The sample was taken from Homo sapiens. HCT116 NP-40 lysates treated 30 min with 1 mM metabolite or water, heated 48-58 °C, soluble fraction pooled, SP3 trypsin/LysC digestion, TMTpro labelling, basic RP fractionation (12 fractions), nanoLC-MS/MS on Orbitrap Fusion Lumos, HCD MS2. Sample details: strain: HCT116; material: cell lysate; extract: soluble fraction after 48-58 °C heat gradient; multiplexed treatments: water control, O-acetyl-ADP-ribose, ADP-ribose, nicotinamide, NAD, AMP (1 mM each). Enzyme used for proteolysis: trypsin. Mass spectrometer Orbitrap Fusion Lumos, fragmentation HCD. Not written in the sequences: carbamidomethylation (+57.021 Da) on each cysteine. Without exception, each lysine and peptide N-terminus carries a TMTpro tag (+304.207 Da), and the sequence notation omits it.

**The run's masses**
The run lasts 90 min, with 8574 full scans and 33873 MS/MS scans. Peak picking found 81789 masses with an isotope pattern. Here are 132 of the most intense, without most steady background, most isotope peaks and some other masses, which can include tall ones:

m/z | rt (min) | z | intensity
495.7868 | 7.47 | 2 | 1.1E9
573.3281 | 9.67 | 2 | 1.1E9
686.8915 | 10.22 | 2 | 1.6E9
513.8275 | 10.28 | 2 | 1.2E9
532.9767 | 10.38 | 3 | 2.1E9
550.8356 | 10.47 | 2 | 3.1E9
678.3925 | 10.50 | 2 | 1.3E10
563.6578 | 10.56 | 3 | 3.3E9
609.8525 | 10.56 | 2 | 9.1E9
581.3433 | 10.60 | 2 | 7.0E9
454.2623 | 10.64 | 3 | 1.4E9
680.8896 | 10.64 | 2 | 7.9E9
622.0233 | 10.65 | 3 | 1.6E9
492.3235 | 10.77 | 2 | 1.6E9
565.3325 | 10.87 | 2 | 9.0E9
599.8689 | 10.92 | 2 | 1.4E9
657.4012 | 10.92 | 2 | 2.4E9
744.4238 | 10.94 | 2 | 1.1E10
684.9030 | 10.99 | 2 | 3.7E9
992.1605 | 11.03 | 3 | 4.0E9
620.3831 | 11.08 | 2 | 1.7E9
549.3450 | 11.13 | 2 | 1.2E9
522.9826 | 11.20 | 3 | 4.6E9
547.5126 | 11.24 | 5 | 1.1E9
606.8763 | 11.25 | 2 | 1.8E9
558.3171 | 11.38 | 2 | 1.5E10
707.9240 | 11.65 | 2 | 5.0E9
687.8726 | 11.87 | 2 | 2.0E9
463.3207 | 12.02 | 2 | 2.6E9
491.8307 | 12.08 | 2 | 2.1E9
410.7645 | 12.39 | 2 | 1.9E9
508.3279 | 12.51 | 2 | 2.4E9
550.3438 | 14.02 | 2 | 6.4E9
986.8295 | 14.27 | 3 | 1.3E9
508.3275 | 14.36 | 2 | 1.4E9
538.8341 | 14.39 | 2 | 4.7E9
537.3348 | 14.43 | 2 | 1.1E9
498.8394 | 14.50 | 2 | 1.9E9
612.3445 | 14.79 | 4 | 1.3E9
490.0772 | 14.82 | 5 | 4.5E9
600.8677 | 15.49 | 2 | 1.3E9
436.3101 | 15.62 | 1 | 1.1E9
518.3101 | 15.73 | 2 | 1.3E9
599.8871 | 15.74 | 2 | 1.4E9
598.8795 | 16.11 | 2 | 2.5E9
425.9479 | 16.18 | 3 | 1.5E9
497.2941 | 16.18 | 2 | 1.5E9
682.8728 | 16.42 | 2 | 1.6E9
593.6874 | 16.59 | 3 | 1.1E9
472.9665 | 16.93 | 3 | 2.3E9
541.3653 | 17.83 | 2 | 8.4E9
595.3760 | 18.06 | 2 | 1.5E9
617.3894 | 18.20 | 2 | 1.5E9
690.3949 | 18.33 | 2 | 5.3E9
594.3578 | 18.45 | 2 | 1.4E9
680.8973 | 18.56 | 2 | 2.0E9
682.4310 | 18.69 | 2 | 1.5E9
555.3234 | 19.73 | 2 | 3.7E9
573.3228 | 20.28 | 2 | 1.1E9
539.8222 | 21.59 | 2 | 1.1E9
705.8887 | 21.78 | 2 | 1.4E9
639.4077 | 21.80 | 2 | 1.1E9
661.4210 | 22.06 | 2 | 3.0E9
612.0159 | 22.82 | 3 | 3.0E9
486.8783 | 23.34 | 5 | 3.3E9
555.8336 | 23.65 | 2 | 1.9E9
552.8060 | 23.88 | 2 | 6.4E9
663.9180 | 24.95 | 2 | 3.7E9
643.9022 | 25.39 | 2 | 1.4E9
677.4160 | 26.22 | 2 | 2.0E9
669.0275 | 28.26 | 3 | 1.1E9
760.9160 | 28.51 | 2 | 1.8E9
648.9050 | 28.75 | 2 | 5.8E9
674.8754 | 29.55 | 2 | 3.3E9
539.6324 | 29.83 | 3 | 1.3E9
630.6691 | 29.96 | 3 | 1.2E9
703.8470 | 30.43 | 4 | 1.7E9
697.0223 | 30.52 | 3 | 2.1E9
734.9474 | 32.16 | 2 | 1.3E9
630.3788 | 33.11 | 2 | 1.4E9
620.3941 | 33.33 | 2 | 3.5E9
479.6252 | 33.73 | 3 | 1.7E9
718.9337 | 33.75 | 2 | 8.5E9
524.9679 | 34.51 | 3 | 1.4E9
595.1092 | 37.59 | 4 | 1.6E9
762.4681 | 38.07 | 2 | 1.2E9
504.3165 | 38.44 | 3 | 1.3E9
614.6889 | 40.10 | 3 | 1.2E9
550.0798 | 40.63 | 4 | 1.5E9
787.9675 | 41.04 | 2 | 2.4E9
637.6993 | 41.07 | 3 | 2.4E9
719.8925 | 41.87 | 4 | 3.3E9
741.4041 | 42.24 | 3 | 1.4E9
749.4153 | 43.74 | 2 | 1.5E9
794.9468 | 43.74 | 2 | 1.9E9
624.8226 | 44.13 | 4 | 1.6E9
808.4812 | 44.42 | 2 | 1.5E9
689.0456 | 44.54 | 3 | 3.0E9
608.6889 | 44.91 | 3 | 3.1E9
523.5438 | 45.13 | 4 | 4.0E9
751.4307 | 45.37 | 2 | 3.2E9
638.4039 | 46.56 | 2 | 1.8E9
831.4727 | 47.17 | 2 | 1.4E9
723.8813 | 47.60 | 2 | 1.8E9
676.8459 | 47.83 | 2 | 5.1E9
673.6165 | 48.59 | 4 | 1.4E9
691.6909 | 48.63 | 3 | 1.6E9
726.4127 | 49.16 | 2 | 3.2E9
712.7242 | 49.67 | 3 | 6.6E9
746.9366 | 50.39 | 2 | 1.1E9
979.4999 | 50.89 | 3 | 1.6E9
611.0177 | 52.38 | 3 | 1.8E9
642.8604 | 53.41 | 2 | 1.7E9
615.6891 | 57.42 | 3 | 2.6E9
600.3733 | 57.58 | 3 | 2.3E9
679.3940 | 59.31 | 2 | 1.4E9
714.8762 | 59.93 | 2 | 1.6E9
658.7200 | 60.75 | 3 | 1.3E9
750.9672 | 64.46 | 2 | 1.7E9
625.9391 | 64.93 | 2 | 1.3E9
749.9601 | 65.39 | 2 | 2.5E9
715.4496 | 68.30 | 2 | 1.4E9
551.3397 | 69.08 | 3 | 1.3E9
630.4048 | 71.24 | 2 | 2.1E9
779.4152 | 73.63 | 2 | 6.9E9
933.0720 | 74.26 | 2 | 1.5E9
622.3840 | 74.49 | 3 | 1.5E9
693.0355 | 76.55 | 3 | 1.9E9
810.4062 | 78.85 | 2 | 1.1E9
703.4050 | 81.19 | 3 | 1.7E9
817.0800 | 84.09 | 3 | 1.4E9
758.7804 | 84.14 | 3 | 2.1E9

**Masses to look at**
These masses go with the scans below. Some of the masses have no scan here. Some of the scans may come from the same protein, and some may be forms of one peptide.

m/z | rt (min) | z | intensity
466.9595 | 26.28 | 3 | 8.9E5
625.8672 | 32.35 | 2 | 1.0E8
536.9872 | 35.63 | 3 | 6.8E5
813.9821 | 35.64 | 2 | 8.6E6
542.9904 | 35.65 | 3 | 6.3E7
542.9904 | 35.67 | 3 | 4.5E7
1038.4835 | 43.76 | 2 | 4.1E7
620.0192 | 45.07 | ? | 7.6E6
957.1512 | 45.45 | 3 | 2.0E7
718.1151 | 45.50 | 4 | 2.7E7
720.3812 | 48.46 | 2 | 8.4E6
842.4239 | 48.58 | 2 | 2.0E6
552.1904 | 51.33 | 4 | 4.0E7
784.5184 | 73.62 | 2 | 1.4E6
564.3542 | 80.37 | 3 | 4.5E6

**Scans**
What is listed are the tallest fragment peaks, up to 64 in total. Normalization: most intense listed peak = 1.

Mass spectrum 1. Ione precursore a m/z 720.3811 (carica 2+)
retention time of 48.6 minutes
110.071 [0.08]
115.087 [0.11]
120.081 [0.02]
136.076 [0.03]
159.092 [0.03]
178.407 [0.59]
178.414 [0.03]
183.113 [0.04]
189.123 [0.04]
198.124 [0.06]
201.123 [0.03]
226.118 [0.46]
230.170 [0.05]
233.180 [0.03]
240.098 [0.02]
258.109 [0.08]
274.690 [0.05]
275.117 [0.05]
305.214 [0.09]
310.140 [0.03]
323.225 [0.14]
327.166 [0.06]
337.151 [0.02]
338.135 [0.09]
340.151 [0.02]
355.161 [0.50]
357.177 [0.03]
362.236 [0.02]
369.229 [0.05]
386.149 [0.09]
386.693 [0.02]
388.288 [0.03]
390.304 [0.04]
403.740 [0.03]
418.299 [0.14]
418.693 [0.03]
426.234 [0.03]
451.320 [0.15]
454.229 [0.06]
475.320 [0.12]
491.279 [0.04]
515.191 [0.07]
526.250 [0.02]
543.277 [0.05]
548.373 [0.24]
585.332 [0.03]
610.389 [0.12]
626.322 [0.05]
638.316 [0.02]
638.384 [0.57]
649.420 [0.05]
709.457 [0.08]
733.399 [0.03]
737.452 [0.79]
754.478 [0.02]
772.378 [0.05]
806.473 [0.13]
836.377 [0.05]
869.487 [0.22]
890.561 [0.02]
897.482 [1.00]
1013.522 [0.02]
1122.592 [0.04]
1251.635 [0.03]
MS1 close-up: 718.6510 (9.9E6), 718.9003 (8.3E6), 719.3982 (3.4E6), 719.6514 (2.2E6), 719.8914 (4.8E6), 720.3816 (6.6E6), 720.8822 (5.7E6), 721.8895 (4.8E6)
Top hit: LGYVCPQEVA - near certain
Identified fragments:
110.071 [0.08] (n/a)
115.087 [0.11] (n/a)
120.081 [0.02] (n/a)
136.076 [0.03] (imm(Y))
159.092 [0.03] (n/a)
178.407 [0.59] (n/a)
178.414 [0.03] (n/a)
183.113 [0.04] (n/a)
189.123 [0.04] (y2+)
198.124 [0.06] (PQ-CO internal)
201.123 [0.03] (n/a)
226.118 [0.46] (PQ internal)
230.170 [0.05] (n/a)
233.180 [0.03] (n/a)
240.098 [0.02] (QE-H2O internal)
258.109 [0.08] (QE internal)
274.690 [0.05] (n/a)
275.117 [0.05] (n/a)
305.214 [0.09] (intact tag)
310.140 [0.03] (n/a)
323.225 [0.14] (n/a)
327.166 [0.06] (n/a)
337.151 [0.02] (PQE-H2O internal)
338.135 [0.09] (n/a)
340.151 [0.02] (n/a)
355.161 [0.50] (PQE internal)
357.177 [0.03] (QEV internal)
362.236 [0.02] (n/a)
369.229 [0.05] (n/a)
386.149 [0.09] (CPQ internal)
386.693 [0.02] (n/a)
388.288 [0.03] (n/a)
390.304 [0.04] (a1+)
403.740 [0.03] (n/a)
418.299 [0.14] (b1+)
418.693 [0.03] (n/a)
426.234 [0.03] (n/a)
451.320 [0.15] (n/a)
454.229 [0.06] (PQEV internal)
475.320 [0.12] (b2+)
491.279 [0.04] (n/a)
515.191 [0.07] (CPQE internal)
526.250 [0.02] (y5-NH3+)
543.277 [0.05] (y5+)
548.373 [0.24] (n/a)
585.332 [0.03] (n/a)
610.389 [0.12] (a3+)
626.322 [0.05] (n/a)
638.316 [0.02] (n/a)
638.384 [0.57] (b3+)
649.420 [0.05] (n/a)
709.457 [0.08] (a4+)
733.399 [0.03] (n/a)
737.452 [0.79] (b4+)
754.478 [0.02] (n/a)
772.378 [0.05] (n/a)
806.473 [0.13] (n/a)
836.377 [0.05] (n/a)
869.487 [0.22] (a5+)
890.561 [0.02] (n/a)
897.482 [1.00] (b5+)
1013.522 [0.02] (n/a)
1122.592 [0.04] (b7+)
1251.635 [0.03] (b8+)

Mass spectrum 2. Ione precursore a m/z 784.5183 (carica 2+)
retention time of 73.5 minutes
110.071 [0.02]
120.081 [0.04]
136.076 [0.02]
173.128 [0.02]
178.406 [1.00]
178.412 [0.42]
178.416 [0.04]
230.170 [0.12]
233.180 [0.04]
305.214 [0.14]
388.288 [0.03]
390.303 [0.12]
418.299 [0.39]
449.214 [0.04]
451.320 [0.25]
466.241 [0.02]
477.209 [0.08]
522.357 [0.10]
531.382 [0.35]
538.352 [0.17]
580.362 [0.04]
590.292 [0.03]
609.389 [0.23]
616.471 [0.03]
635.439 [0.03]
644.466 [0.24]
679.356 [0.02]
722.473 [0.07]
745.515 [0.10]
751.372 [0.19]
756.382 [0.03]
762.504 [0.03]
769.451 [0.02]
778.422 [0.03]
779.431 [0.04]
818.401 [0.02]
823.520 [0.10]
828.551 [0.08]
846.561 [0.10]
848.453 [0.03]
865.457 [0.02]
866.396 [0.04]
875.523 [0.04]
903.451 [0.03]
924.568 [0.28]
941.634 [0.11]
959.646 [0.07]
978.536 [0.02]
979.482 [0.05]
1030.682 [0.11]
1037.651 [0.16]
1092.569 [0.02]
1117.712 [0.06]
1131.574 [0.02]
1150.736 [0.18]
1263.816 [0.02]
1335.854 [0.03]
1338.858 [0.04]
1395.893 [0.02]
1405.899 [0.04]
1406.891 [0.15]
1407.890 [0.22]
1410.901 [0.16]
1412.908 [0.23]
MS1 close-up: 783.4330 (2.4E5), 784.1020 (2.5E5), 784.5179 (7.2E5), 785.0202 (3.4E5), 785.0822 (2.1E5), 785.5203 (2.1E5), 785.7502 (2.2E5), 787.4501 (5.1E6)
Top hit: ILITTIASK - near certain
Identified fragments:
110.071 [0.02] (n/a)
120.081 [0.04] (n/a)
136.076 [0.02] (n/a)
173.128 [0.02] (n/a)
178.406 [1.00] (n/a)
178.412 [0.42] (n/a)
178.416 [0.04] (n/a)
230.170 [0.12] (n/a)
233.180 [0.04] (n/a)
305.214 [0.14] (intact tag)
388.288 [0.03] (n/a)
390.303 [0.12] (a1+)
418.299 [0.39] (b1+)
449.214 [0.04] (n/a)
451.320 [0.25] (y1+)
466.241 [0.02] (n/a)
477.209 [0.08] (n/a)
522.357 [0.10] (n/a)
531.382 [0.35] (b2+)
538.352 [0.17] (y2+)
580.362 [0.04] (n/a)
590.292 [0.03] (n/a)
609.389 [0.23] (y3+)
616.471 [0.03] (a3+)
635.439 [0.03] (n/a)
644.466 [0.24] (b3+)
679.356 [0.02] (n/a)
722.473 [0.07] (y4+)
745.515 [0.10] (b4+)
751.372 [0.19] (n/a)
756.382 [0.03] (n/a)
762.504 [0.03] (n/a)
769.451 [0.02] (n/a)
778.422 [0.03] (n/a)
779.431 [0.04] (n/a)
818.401 [0.02] (n/a)
823.520 [0.10] (y5+)
828.551 [0.08] (b5-H2O+)
846.561 [0.10] (b5+)
848.453 [0.03] (n/a)
865.457 [0.02] (n/a)
866.396 [0.04] (n/a)
875.523 [0.04] (n/a)
903.451 [0.03] (n/a)
924.568 [0.28] (y6+)
941.634 [0.11] (b6-H2O+)
959.646 [0.07] (b6+)
978.536 [0.02] (n/a)
979.482 [0.05] (n/a)
1030.682 [0.11] (b7+)
1037.651 [0.16] (y7+)
1092.569 [0.02] (n/a)
1117.712 [0.06] (b8+)
1131.574 [0.02] (n/a)
1150.736 [0.18] (y8+)
1263.816 [0.02] (n/a)
1335.854 [0.03] (n/a)
1338.858 [0.04] (n/a)
1395.893 [0.02] (n/a)
1405.899 [0.04] (n/a)
1406.891 [0.15] (n/a)
1407.890 [0.22] (n/a)
1410.901 [0.16] (n/a)
1412.908 [0.23] (n/a)

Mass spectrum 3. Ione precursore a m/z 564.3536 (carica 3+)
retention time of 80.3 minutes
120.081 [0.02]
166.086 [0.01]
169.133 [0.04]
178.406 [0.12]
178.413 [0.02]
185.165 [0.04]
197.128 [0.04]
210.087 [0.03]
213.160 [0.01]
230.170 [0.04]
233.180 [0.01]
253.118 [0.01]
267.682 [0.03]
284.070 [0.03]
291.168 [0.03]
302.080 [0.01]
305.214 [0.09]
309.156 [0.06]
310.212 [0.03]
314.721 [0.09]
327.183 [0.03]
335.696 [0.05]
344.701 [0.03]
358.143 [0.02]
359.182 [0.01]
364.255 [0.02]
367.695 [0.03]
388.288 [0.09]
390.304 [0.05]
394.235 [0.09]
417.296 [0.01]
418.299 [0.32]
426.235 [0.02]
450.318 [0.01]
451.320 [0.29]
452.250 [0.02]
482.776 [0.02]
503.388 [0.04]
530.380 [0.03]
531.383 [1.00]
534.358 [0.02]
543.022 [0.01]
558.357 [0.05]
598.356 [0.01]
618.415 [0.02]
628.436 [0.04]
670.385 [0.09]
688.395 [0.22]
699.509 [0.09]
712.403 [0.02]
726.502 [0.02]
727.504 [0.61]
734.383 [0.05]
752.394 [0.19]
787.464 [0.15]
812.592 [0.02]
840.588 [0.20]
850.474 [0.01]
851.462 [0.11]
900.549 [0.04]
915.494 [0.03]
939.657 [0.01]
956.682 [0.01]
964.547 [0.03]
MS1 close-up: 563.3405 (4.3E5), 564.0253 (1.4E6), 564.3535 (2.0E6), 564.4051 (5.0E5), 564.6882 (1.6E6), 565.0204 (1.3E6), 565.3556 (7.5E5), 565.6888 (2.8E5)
Top hit: LIPVLVN(-17.03)GM(+15.99)K - likely
Identified fragments:
120.081 [0.02] (n/a)
166.086 [0.01] (n/a)
169.133 [0.04] (PV-CO internal)
178.406 [0.12] (n/a)
178.413 [0.02] (n/a)
185.165 [0.04] (VL-CO internal)
197.128 [0.04] (PV internal)
210.087 [0.03] (n/a)
213.160 [0.01] (VL internal)
230.170 [0.04] (n/a)
233.180 [0.01] (n/a)
253.118 [0.01] (n/a)
267.682 [0.03] (n/a)
284.070 [0.03] (n/a)
291.168 [0.03] (y2-NH3++)
302.080 [0.01] (N(-17.03)GM(+15.99) internal)
305.214 [0.09] (intact tag)
309.156 [0.06] (n/a)
310.212 [0.03] (IPV internal)
314.721 [0.09] (n/a)
327.183 [0.03] (n/a)
335.696 [0.05] (n/a)
344.701 [0.03] (n/a)
358.143 [0.02] (n/a)
359.182 [0.01] (n/a)
364.255 [0.02] (n/a)
367.695 [0.03] (n/a)
388.288 [0.09] (n/a)
390.304 [0.05] (a1+)
394.235 [0.09] (y5-CH4SO++)
417.296 [0.01] (n/a)
418.299 [0.32] (b1+)
426.235 [0.02] (y5++)
450.318 [0.01] (n/a)
451.320 [0.29] (y1+)
452.250 [0.02] (n/a)
482.776 [0.02] (y6++)
503.388 [0.04] (a2+)
530.380 [0.03] (n/a)
531.383 [1.00] (b2+)
534.358 [0.02] (y2-CH4SO+)
543.022 [0.01] (parent-CH4SO+++)
558.357 [0.05] (n/a)
598.356 [0.01] (y2+)
618.415 [0.02] (n/a)
628.436 [0.04] (b3+)
670.385 [0.09] (n/a)
688.395 [0.22] (y4-CH4SO+)
699.509 [0.09] (a4+)
712.403 [0.02] (n/a)
726.502 [0.02] (n/a)
727.504 [0.61] (b4+)
734.383 [0.05] (y4-H2O+)
752.394 [0.19] (y4+)
787.464 [0.15] (y5-CH4SO+)
812.592 [0.02] (a5+)
840.588 [0.20] (b5+)
850.474 [0.01] (n/a)
851.462 [0.11] (y5+)
900.549 [0.04] (y6-CH4SO+)
915.494 [0.03] (n/a)
939.657 [0.01] (b6+)
956.682 [0.01] (n/a)
964.547 [0.03] (y6+)

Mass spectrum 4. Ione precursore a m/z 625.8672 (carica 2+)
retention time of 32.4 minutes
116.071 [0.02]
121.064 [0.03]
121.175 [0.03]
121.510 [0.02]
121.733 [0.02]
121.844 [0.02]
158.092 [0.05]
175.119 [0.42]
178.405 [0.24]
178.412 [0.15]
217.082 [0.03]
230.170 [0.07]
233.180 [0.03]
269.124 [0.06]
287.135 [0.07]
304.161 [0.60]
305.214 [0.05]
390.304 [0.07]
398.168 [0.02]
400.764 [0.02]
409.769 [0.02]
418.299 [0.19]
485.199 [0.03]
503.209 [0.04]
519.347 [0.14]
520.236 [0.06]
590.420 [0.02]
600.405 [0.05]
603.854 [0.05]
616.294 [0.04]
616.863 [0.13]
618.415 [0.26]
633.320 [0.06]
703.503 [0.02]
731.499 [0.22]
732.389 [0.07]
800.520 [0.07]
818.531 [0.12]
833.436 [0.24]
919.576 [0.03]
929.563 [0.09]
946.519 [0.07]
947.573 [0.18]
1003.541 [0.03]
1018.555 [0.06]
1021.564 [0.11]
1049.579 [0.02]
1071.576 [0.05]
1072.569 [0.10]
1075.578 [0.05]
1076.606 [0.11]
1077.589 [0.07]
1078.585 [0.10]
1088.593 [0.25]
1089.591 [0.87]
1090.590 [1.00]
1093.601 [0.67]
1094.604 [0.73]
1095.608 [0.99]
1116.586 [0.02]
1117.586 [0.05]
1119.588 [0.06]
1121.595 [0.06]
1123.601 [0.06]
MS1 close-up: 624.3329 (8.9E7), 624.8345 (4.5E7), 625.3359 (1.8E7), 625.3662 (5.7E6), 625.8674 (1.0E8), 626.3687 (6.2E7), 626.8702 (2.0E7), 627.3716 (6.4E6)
Top hit: LTVLSEER - near certain
Identified fragments:
116.071 [0.02] (n/a)
121.064 [0.03] (n/a)
121.175 [0.03] (n/a)
121.510 [0.02] (n/a)
121.733 [0.02] (n/a)
121.844 [0.02] (n/a)
158.092 [0.05] (y1-NH3+)
175.119 [0.42] (y1+)
178.405 [0.24] (n/a)
178.412 [0.15] (n/a)
217.082 [0.03] (n/a)
230.170 [0.07] (n/a)
233.180 [0.03] (n/a)
269.124 [0.06] (n/a)
287.135 [0.07] (y2-NH3+)
304.161 [0.60] (y2+)
305.214 [0.05] (intact tag)
390.304 [0.07] (a1+)
398.168 [0.02] (n/a)
400.764 [0.02] (n/a)
409.769 [0.02] (n/a)
418.299 [0.19] (b1+)
485.199 [0.03] (n/a)
503.209 [0.04] (y4-NH3+)
519.347 [0.14] (b2+)
520.236 [0.06] (y4+)
590.420 [0.02] (a3+)
600.405 [0.05] (b3-H2O+)
603.854 [0.05] (n/a)
616.294 [0.04] (y5-NH3+)
616.863 [0.13] (parent-H2O++)
618.415 [0.26] (b3+)
633.320 [0.06] (y5+)
703.503 [0.02] (a4+)
731.499 [0.22] (b4+)
732.389 [0.07] (y6+)
800.520 [0.07] (b5-H2O+)
818.531 [0.12] (b5+)
833.436 [0.24] (y7+)
919.576 [0.03] (a6+)
929.563 [0.09] (b6-H2O+)
946.519 [0.07] (n/a)
947.573 [0.18] (b6+)
1003.541 [0.03] (n/a)
1018.555 [0.06] (n/a)
1021.564 [0.11] (n/a)
1049.579 [0.02] (n/a)
1071.576 [0.05] (n/a)
1072.569 [0.10] (n/a)
1075.578 [0.05] (n/a)
1076.606 [0.11] (b7+)
1077.589 [0.07] (n/a)
1078.585 [0.10] (n/a)
1088.593 [0.25] (n/a)
1089.591 [0.87] (n/a)
1090.590 [1.00] (n/a)
1093.601 [0.67] (n/a)
1094.604 [0.73] (n/a)
1095.608 [0.99] (n/a)
1116.586 [0.02] (n/a)
1117.586 [0.05] (n/a)
1119.588 [0.06] (n/a)
1121.595 [0.06] (n/a)
1123.601 [0.06] (n/a)

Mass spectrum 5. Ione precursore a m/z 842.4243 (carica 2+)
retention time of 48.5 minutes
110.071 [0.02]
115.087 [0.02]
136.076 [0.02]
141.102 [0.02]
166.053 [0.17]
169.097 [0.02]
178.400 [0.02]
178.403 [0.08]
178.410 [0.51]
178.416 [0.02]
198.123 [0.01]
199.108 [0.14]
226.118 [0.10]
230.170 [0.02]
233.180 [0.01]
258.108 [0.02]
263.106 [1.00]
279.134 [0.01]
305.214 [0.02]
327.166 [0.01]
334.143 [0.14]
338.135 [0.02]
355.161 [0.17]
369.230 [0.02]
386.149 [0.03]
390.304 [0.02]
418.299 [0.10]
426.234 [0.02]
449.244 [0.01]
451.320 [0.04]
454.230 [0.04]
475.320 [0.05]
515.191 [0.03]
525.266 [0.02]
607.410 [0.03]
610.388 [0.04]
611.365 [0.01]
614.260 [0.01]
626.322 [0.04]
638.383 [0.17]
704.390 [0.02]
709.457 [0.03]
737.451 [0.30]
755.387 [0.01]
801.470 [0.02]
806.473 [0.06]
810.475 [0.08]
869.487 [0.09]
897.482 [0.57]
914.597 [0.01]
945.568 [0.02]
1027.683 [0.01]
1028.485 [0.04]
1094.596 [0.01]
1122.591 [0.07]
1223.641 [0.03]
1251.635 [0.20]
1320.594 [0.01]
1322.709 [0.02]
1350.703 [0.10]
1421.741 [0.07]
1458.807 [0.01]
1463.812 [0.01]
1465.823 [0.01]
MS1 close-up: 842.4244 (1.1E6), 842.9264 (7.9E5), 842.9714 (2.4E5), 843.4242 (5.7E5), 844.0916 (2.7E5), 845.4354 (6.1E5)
Relative to scan 1, this peptide measures about 244.09 Da heavier. Recurring here: scan 1's b1+, b2+, b3+, b4+, b5+, b7+ and b8+.
Top hit: LGYVCPQEVAPM(+15.99) - near certain
Identified fragments:
110.071 [0.02] (n/a)
115.087 [0.02] (n/a)
136.076 [0.02] (imm(Y))
141.102 [0.02] (AP-CO internal)
166.053 [0.17] (y1+)
169.097 [0.02] (AP internal)
178.400 [0.02] (n/a)
178.403 [0.08] (n/a)
178.410 [0.51] (n/a)
178.416 [0.02] (n/a)
198.123 [0.01] (PQ-CO internal)
199.108 [0.14] (y2-CH4SO+)
226.118 [0.10] (PQ internal)
230.170 [0.02] (n/a)
233.180 [0.01] (n/a)
258.108 [0.02] (QE internal)
263.106 [1.00] (y2+)
279.134 [0.01] (n/a)
305.214 [0.02] (intact tag)
327.166 [0.01] (n/a)
334.143 [0.14] (y3+)
338.135 [0.02] (n/a)
355.161 [0.17] (PQE internal)
369.230 [0.02] (n/a)
386.149 [0.03] (CPQ internal)
390.304 [0.02] (a1+)
418.299 [0.10] (b1+)
426.234 [0.02] (n/a)
449.244 [0.01] (n/a)
451.320 [0.04] (n/a)
454.230 [0.04] (PQEV internal)
475.320 [0.05] (b2+)
515.191 [0.03] (CPQE internal)
525.266 [0.02] (PQEVA internal)
607.410 [0.03] (n/a)
610.388 [0.04] (a3+)
611.365 [0.01] (n/a)
614.260 [0.01] (n/a)
626.322 [0.04] (n/a)
638.383 [0.17] (b3+)
704.390 [0.02] (n/a)
709.457 [0.03] (a4+)
737.451 [0.30] (b4+)
755.387 [0.01] (n/a)
801.470 [0.02] (n/a)
806.473 [0.06] (n/a)
810.475 [0.08] (n/a)
869.487 [0.09] (a5+)
897.482 [0.57] (b5+)
914.597 [0.01] (n/a)
945.568 [0.02] (n/a)
1027.683 [0.01] (n/a)
1028.485 [0.04] (n/a)
1094.596 [0.01] (a7+)
1122.591 [0.07] (b7+)
1223.641 [0.03] (a8+)
1251.635 [0.20] (b8+)
1320.594 [0.01] (n/a)
1322.709 [0.02] (a9+)
1350.703 [0.10] (b9+)
1421.741 [0.07] (b10+)
1458.807 [0.01] (n/a)
1463.812 [0.01] (n/a)
1465.823 [0.01] (n/a)

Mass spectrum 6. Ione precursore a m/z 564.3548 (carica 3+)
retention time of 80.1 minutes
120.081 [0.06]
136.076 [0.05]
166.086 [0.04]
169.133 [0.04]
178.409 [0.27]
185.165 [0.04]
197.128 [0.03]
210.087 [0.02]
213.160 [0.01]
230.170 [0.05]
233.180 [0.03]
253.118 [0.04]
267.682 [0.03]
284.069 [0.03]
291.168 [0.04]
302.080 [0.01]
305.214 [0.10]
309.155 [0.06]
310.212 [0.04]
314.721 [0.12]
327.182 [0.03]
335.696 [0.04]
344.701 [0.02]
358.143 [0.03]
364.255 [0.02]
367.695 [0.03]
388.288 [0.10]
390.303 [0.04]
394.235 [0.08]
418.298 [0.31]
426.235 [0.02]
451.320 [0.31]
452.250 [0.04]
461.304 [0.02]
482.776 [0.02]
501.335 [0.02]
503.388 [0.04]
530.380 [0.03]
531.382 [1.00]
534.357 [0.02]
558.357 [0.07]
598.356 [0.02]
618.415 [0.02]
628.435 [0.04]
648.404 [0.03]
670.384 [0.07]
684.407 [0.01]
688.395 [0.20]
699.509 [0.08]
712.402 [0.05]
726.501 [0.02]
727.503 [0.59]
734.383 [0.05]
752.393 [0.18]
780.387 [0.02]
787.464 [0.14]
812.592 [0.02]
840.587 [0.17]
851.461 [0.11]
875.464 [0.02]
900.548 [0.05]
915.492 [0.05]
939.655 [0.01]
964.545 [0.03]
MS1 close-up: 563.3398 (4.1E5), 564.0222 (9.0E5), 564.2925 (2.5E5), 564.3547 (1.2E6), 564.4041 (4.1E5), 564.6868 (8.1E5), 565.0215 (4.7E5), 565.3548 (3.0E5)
Top hit: LIPVLVN(-17.03)GM(+15.99)K - likely
Identified fragments:
120.081 [0.06] (n/a)
136.076 [0.05] (n/a)
166.086 [0.04] (n/a)
169.133 [0.04] (PV-CO internal)
178.409 [0.27] (n/a)
185.165 [0.04] (VL-CO internal)
197.128 [0.03] (PV internal)
210.087 [0.02] (n/a)
213.160 [0.01] (VL internal)
230.170 [0.05] (n/a)
233.180 [0.03] (n/a)
253.118 [0.04] (n/a)
267.682 [0.03] (n/a)
284.069 [0.03] (n/a)
291.168 [0.04] (y2-NH3++)
302.080 [0.01] (N(-17.03)GM(+15.99) internal)
305.214 [0.10] (intact tag)
309.155 [0.06] (n/a)
310.212 [0.04] (IPV internal)
314.721 [0.12] (n/a)
327.182 [0.03] (n/a)
335.696 [0.04] (n/a)
344.701 [0.02] (n/a)
358.143 [0.03] (n/a)
364.255 [0.02] (n/a)
367.695 [0.03] (n/a)
388.288 [0.10] (n/a)
390.303 [0.04] (a1+)
394.235 [0.08] (y5-CH4SO++)
418.298 [0.31] (b1+)
426.235 [0.02] (y5++)
451.320 [0.31] (y1+)
452.250 [0.04] (n/a)
461.304 [0.02] (n/a)
482.776 [0.02] (y6++)
501.335 [0.02] (n/a)
503.388 [0.04] (a2+)
530.380 [0.03] (n/a)
531.382 [1.00] (b2+)
534.357 [0.02] (y2-CH4SO+)
558.357 [0.07] (n/a)
598.356 [0.02] (y2+)
618.415 [0.02] (n/a)
628.435 [0.04] (b3+)
648.404 [0.03] (n/a)
670.384 [0.07] (n/a)
684.407 [0.01] (n/a)
688.395 [0.20] (y4-CH4SO+)
699.509 [0.08] (a4+)
712.402 [0.05] (n/a)
726.501 [0.02] (n/a)
727.503 [0.59] (b4+)
734.383 [0.05] (y4-H2O+)
752.393 [0.18] (y4+)
780.387 [0.02] (n/a)
787.464 [0.14] (y5-CH4SO+)
812.592 [0.02] (a5+)
840.587 [0.17] (b5+)
851.461 [0.11] (y5+)
875.464 [0.02] (n/a)
900.548 [0.05] (y6-CH4SO+)
915.492 [0.05] (n/a)
939.655 [0.01] (b6+)
964.545 [0.03] (y6+)

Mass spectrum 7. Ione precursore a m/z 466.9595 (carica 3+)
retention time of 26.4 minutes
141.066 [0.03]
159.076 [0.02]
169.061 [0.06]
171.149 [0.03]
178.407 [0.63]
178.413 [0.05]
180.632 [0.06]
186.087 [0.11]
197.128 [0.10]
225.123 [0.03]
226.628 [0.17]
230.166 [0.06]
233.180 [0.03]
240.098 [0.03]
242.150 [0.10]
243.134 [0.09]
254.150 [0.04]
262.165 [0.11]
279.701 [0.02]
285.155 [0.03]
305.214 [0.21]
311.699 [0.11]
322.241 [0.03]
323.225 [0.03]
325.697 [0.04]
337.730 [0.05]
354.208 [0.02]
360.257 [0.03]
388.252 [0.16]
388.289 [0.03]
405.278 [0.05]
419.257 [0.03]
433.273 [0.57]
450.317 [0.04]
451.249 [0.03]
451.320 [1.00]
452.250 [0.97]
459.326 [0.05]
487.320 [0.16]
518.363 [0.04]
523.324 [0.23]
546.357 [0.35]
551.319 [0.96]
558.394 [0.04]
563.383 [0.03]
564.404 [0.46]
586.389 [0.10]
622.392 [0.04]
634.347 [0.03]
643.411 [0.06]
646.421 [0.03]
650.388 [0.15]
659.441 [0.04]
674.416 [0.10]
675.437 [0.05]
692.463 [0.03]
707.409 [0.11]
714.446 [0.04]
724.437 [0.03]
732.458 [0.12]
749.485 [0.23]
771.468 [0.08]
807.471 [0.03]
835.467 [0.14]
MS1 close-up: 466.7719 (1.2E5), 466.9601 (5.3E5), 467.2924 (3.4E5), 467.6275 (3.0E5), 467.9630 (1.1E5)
Top hit: M(+15.99)VVGQLK - near certain
Identified fragments:
141.066 [0.03] (n/a)
159.076 [0.02] (n/a)
169.061 [0.06] (n/a)
171.149 [0.03] (n/a)
178.407 [0.63] (n/a)
178.413 [0.05] (n/a)
180.632 [0.06] (n/a)
186.087 [0.11] (GQ internal)
197.128 [0.10] (n/a)
225.123 [0.03] (n/a)
226.628 [0.17] (n/a)
230.166 [0.06] (n/a)
233.180 [0.03] (n/a)
240.098 [0.03] (n/a)
242.150 [0.10] (QL internal)
243.134 [0.09] (n/a)
254.150 [0.04] (n/a)
262.165 [0.11] (n/a)
279.701 [0.02] (n/a)
285.155 [0.03] (VGQ internal)
305.214 [0.21] (intact tag)
311.699 [0.11] (n/a)
322.241 [0.03] (n/a)
323.225 [0.03] (n/a)
325.697 [0.04] (n/a)
337.730 [0.05] (n/a)
354.208 [0.02] (n/a)
360.257 [0.03] (n/a)
388.252 [0.16] (n/a)
388.289 [0.03] (n/a)
405.278 [0.05] (n/a)
419.257 [0.03] (n/a)
433.273 [0.57] (n/a)
450.317 [0.04] (n/a)
451.249 [0.03] (n/a)
451.320 [1.00] (y1+)
452.250 [0.97] (b1+)
459.326 [0.05] (n/a)
487.320 [0.16] (b2-CH4SO+)
518.363 [0.04] (n/a)
523.324 [0.23] (a2+)
546.357 [0.35] (n/a)
551.319 [0.96] (b2+)
558.394 [0.04] (n/a)
563.383 [0.03] (n/a)
564.404 [0.46] (y2+)
586.389 [0.10] (b3-CH4SO+)
622.392 [0.04] (a3+)
634.347 [0.03] (n/a)
643.411 [0.06] (b4-CH4SO+)
646.421 [0.03] (n/a)
650.388 [0.15] (b3+)
659.441 [0.04] (n/a)
674.416 [0.10] (n/a)
675.437 [0.05] (y3-NH3+)
692.463 [0.03] (y3+)
707.409 [0.11] (b4+)
714.446 [0.04] (n/a)
724.437 [0.03] (n/a)
732.458 [0.12] (y4-NH3+)
749.485 [0.23] (y4+)
771.468 [0.08] (b5-CH4SO+)
807.471 [0.03] (a5+)
835.467 [0.14] (b5+)

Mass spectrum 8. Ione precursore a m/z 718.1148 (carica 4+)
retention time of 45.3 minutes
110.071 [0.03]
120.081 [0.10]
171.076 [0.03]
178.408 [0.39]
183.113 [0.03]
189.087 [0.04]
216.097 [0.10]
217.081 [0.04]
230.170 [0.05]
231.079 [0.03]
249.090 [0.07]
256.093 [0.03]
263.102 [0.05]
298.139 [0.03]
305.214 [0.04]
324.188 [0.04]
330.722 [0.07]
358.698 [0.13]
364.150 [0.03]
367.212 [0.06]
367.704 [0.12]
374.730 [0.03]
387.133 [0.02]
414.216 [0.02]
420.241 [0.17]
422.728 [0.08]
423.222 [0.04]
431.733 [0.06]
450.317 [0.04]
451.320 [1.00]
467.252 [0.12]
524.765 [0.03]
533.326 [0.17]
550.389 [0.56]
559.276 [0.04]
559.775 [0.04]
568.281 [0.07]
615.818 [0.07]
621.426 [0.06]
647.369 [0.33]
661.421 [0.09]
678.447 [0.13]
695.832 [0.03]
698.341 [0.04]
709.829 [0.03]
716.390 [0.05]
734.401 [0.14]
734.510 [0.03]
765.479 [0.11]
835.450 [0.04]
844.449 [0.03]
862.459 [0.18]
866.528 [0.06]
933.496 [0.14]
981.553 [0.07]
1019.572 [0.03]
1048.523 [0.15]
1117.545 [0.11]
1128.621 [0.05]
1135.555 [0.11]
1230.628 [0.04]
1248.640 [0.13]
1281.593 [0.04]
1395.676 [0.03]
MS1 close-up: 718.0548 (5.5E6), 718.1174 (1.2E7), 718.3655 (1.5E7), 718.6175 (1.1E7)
Top hit: DLNSQADSLM(+15.99)TSSAFDTSQVK - near certain
Identified fragments:
110.071 [0.03] (n/a)
120.081 [0.10] (imm(F))
171.076 [0.03] (TS-H2O internal)
178.408 [0.39] (n/a)
183.113 [0.03] (n/a)
189.087 [0.04] (TS internal)
216.097 [0.10] (SQ internal)
217.081 [0.04] (DT internal)
230.170 [0.05] (n/a)
231.079 [0.03] (M(+15.99)T-H2O internal)
249.090 [0.07] (M(+15.99)T internal)
256.093 [0.03] (n/a)
263.102 [0.05] (FD internal)
298.139 [0.03] (n/a)
305.214 [0.04] (intact tag)
324.188 [0.04] (n/a)
330.722 [0.07] (n/a)
358.698 [0.13] (n/a)
364.150 [0.03] (FDT internal)
367.212 [0.06] (n/a)
367.704 [0.12] (n/a)
374.730 [0.03] (y4-NH3++)
387.133 [0.02] (n/a)
414.216 [0.02] (n/a)
420.241 [0.17] (b1+)
422.728 [0.08] (n/a)
423.222 [0.04] (n/a)
431.733 [0.06] (n/a)
450.317 [0.04] (n/a)
451.320 [1.00] (y1+)
467.252 [0.12] (n/a)
524.765 [0.03] (n/a)
533.326 [0.17] (b2+)
550.389 [0.56] (y2+)
559.276 [0.04] (n/a)
559.775 [0.04] (n/a)
568.281 [0.07] (n/a)
615.818 [0.07] (n/a)
621.426 [0.06] (n/a)
647.369 [0.33] (b3+)
661.421 [0.09] (y3-NH3+)
678.447 [0.13] (y3+)
695.832 [0.03] (n/a)
698.341 [0.04] (n/a)
709.829 [0.03] (n/a)
716.390 [0.05] (b4-H2O+)
734.401 [0.14] (b4+)
734.510 [0.03] (n/a)
765.479 [0.11] (y4+)
835.450 [0.04] (n/a)
844.449 [0.03] (b5-H2O+)
862.459 [0.18] (b5+)
866.528 [0.06] (y5+)
933.496 [0.14] (b6+)
981.553 [0.07] (y6+)
1019.572 [0.03] (n/a)
1048.523 [0.15] (b7+)
1117.545 [0.11] (b8-H2O+)
1128.621 [0.05] (y7+)
1135.555 [0.11] (b8+)
1230.628 [0.04] (b9-H2O+)
1248.640 [0.13] (b9+)
1281.593 [0.04] (n/a)
1395.676 [0.03] (b10+)

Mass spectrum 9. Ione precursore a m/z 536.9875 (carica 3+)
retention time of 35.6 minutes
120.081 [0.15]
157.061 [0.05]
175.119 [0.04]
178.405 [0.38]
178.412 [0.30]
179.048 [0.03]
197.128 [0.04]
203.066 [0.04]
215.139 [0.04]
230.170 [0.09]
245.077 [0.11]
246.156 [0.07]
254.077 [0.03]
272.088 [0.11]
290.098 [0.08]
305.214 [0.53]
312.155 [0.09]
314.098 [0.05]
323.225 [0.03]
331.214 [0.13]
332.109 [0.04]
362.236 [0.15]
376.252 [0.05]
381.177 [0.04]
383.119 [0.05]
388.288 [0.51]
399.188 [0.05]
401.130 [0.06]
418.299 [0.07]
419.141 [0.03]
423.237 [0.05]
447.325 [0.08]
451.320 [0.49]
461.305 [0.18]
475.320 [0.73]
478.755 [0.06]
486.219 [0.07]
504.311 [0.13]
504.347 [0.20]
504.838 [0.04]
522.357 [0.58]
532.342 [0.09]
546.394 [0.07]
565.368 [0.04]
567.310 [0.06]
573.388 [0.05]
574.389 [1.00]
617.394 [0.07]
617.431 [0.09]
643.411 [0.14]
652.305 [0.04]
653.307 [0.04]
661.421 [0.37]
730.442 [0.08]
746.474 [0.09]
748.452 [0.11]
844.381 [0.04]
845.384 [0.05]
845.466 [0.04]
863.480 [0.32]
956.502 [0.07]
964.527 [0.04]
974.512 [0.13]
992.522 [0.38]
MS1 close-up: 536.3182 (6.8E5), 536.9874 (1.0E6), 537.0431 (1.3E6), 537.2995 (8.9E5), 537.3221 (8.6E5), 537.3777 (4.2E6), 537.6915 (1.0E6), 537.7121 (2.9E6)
Top hit: no confident match

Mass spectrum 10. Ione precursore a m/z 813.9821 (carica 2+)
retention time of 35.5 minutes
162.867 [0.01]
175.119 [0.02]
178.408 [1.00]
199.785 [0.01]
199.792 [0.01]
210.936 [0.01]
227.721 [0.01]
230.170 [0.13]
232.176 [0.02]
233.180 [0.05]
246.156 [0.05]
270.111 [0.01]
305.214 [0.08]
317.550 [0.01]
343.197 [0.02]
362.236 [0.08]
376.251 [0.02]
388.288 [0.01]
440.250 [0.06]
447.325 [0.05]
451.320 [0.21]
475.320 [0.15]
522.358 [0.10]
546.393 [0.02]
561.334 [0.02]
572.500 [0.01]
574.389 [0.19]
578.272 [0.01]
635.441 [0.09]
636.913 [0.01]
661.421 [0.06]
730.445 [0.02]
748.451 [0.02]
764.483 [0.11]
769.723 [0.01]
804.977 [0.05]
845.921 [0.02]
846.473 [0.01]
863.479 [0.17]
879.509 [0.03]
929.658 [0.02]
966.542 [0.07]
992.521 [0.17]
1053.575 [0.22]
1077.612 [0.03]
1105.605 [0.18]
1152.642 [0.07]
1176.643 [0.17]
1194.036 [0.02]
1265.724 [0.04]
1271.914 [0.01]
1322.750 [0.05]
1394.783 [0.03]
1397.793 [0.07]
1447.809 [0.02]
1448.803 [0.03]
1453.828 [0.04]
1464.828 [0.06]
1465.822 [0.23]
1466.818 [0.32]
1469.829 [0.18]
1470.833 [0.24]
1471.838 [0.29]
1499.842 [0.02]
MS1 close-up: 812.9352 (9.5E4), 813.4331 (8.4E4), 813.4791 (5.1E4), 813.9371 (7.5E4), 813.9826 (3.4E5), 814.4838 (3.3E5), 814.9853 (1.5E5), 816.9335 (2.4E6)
Top hit: GLVSSDELAK - near certain
Identified fragments:
162.867 [0.01] (n/a)
175.119 [0.02] (n/a)
178.408 [1.00] (n/a)
199.785 [0.01] (n/a)
199.792 [0.01] (n/a)
210.936 [0.01] (n/a)
227.721 [0.01] (n/a)
230.170 [0.13] (n/a)
232.176 [0.02] (n/a)
233.180 [0.05] (n/a)
246.156 [0.05] (n/a)
270.111 [0.01] (n/a)
305.214 [0.08] (intact tag)
317.550 [0.01] (n/a)
343.197 [0.02] (n/a)
362.236 [0.08] (b1+)
376.251 [0.02] (n/a)
388.288 [0.01] (n/a)
440.250 [0.06] (n/a)
447.325 [0.05] (a2+)
451.320 [0.21] (y1+)
475.320 [0.15] (b2+)
522.358 [0.10] (y2+)
546.393 [0.02] (a3+)
561.334 [0.02] (n/a)
572.500 [0.01] (n/a)
574.389 [0.19] (b3+)
578.272 [0.01] (n/a)
635.441 [0.09] (y3+)
636.913 [0.01] (n/a)
661.421 [0.06] (b4+)
730.445 [0.02] (b5-H2O+)
748.451 [0.02] (b5+)
764.483 [0.11] (y4+)
769.723 [0.01] (n/a)
804.977 [0.05] (parent-H2O++)
845.921 [0.02] (n/a)
846.473 [0.01] (n/a)
863.479 [0.17] (b6+)
879.509 [0.03] (y5+)
929.658 [0.02] (n/a)
966.542 [0.07] (y6+)
992.521 [0.17] (b7+)
1053.575 [0.22] (y7+)
1077.612 [0.03] (a8+)
1105.605 [0.18] (b8+)
1152.642 [0.07] (y8+)
1176.643 [0.17] (b9+)
1194.036 [0.02] (n/a)
1265.724 [0.04] (y9+)
1271.914 [0.01] (n/a)
1322.750 [0.05] (n/a)
1394.783 [0.03] (n/a)
1397.793 [0.07] (n/a)
1447.809 [0.02] (n/a)
1448.803 [0.03] (n/a)
1453.828 [0.04] (n/a)
1464.828 [0.06] (n/a)
1465.822 [0.23] (n/a)
1466.818 [0.32] (n/a)
1469.829 [0.18] (n/a)
1470.833 [0.24] (n/a)
1471.838 [0.29] (n/a)
1499.842 [0.02] (n/a)

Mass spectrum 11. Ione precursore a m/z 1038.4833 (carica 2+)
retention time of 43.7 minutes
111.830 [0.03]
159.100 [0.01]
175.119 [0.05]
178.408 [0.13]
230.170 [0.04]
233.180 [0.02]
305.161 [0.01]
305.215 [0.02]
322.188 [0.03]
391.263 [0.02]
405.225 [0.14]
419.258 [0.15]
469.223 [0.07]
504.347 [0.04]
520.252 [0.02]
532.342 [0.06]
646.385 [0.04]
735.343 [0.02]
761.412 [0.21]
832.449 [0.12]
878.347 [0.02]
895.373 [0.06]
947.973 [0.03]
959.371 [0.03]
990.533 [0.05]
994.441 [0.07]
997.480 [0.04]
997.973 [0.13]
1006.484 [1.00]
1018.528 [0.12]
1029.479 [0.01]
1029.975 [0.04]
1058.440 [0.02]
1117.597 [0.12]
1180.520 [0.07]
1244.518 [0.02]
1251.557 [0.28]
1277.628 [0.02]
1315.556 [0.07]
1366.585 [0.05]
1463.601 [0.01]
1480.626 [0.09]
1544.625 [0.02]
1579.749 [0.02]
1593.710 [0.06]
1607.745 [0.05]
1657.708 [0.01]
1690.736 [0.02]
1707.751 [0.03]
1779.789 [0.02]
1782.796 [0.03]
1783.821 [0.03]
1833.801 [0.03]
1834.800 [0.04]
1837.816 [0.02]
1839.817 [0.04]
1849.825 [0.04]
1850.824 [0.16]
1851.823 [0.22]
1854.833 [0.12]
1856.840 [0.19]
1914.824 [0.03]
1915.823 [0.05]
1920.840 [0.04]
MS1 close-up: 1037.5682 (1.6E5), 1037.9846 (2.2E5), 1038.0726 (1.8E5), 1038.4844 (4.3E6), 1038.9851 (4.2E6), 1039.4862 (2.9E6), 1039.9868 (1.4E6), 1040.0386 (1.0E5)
Top hit: NINDAWVCTNDM(+15.99)FR - near certain
Identified fragments:
111.830 [0.03] (n/a)
159.100 [0.01] (n/a)
175.119 [0.05] (y1+)
178.408 [0.13] (n/a)
230.170 [0.04] (n/a)
233.180 [0.02] (n/a)
305.161 [0.01] (y2-NH3+)
305.215 [0.02] (intact tag)
322.188 [0.03] (y2+)
391.263 [0.02] (a1+)
405.225 [0.14] (y3-CH4SO+)
419.258 [0.15] (b1+)
469.223 [0.07] (y3+)
504.347 [0.04] (a2+)
520.252 [0.02] (y4-CH4SO+)
532.342 [0.06] (b2+)
646.385 [0.04] (b3+)
735.343 [0.02] (y6-CH4SO+)
761.412 [0.21] (b4+)
832.449 [0.12] (b5+)
878.347 [0.02] (n/a)
895.373 [0.06] (y7-CH4SO+)
947.973 [0.03] (n/a)
959.371 [0.03] (y7+)
990.533 [0.05] (a6+)
994.441 [0.07] (y8-CH4SO+)
997.480 [0.04] (n/a)
997.973 [0.13] (n/a)
1006.484 [1.00] (parent-CH4SO++)
1018.528 [0.12] (b6+)
1029.479 [0.01] (parent-H2O++)
1029.975 [0.04] (parent-NH3++)
1058.440 [0.02] (y8+)
1117.597 [0.12] (b7+)
1180.520 [0.07] (y9-CH4SO+)
1244.518 [0.02] (y9+)
1251.557 [0.28] (y10-CH4SO+)
1277.628 [0.02] (b8+)
1315.556 [0.07] (y10+)
1366.585 [0.05] (y11-CH4SO+)
1463.601 [0.01] (n/a)
1480.626 [0.09] (y12-CH4SO+)
1544.625 [0.02] (y12+)
1579.749 [0.02] (a11+)
1593.710 [0.06] (y13-CH4SO+)
1607.745 [0.05] (b11+)
1657.708 [0.01] (y13+)
1690.736 [0.02] (n/a)
1707.751 [0.03] (n/a)
1779.789 [0.02] (n/a)
1782.796 [0.03] (n/a)
1783.821 [0.03] (n/a)
1833.801 [0.03] (n/a)
1834.800 [0.04] (n/a)
1837.816 [0.02] (n/a)
1839.817 [0.04] (n/a)
1849.825 [0.04] (n/a)
1850.824 [0.16] (n/a)
1851.823 [0.22] (n/a)
1854.833 [0.12] (n/a)
1856.840 [0.19] (n/a)
1914.824 [0.03] (n/a)
1915.823 [0.05] (n/a)
1920.840 [0.04] (n/a)

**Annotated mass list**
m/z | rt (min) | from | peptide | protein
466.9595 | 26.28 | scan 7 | M(+15.99)VVGQLK | NUTF2
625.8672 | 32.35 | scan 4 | LTVLSEER | SPTAN1
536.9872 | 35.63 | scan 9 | unknown | -
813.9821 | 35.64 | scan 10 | GLVSSDELAK | SPTAN1
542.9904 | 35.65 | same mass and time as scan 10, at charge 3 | GLVSSDELAK | SPTAN1
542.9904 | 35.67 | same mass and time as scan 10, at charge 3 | GLVSSDELAK | SPTAN1
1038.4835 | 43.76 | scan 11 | NINDAWVCTNDM(+15.99)FR | NUTF2
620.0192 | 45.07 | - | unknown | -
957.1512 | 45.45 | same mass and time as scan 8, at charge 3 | DLNSQADSLM(+15.99)TSSAFDTSQVK | SPTAN1
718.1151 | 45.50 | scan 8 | DLNSQADSLM(+15.99)TSSAFDTSQVK | SPTAN1
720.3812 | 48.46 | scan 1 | LGYVCPQEVA | TNPO1 (or a close relative)
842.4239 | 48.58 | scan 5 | LGYVCPQEVAPM(+15.99) | TNPO1 (or a close relative)
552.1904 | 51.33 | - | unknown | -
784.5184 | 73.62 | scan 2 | ILITTIASK | TNPO1 (or a close relative)
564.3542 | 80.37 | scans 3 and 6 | LIPVLVN(-17.03)GM(+15.99)K (uncertain) | TNPO1, if the peptide is right

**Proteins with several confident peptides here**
- Scans 1, 2 and 5: 3 peptides of Transportin-1 (TNPO1, Q92973). These scans cover residues 120-128 and 786-797 of its 898 residues. Each could also come from a close relative. Scans 3 and 6 may belong here too.
- Scans 4, 8 and 10: 3 peptides of Spectrin alpha chain, non-erythrocytic 1 (SPTAN1, Q13813). These scans cover residues 442-449, 1360-1369 and 1716-1736 of its 2472 residues.
- Scans 7 and 11: 2 peptides of Nuclear transport factor 2 (NUTF2, P61970). These scans cover residues 84-90 and 107-120 of its 127 residues.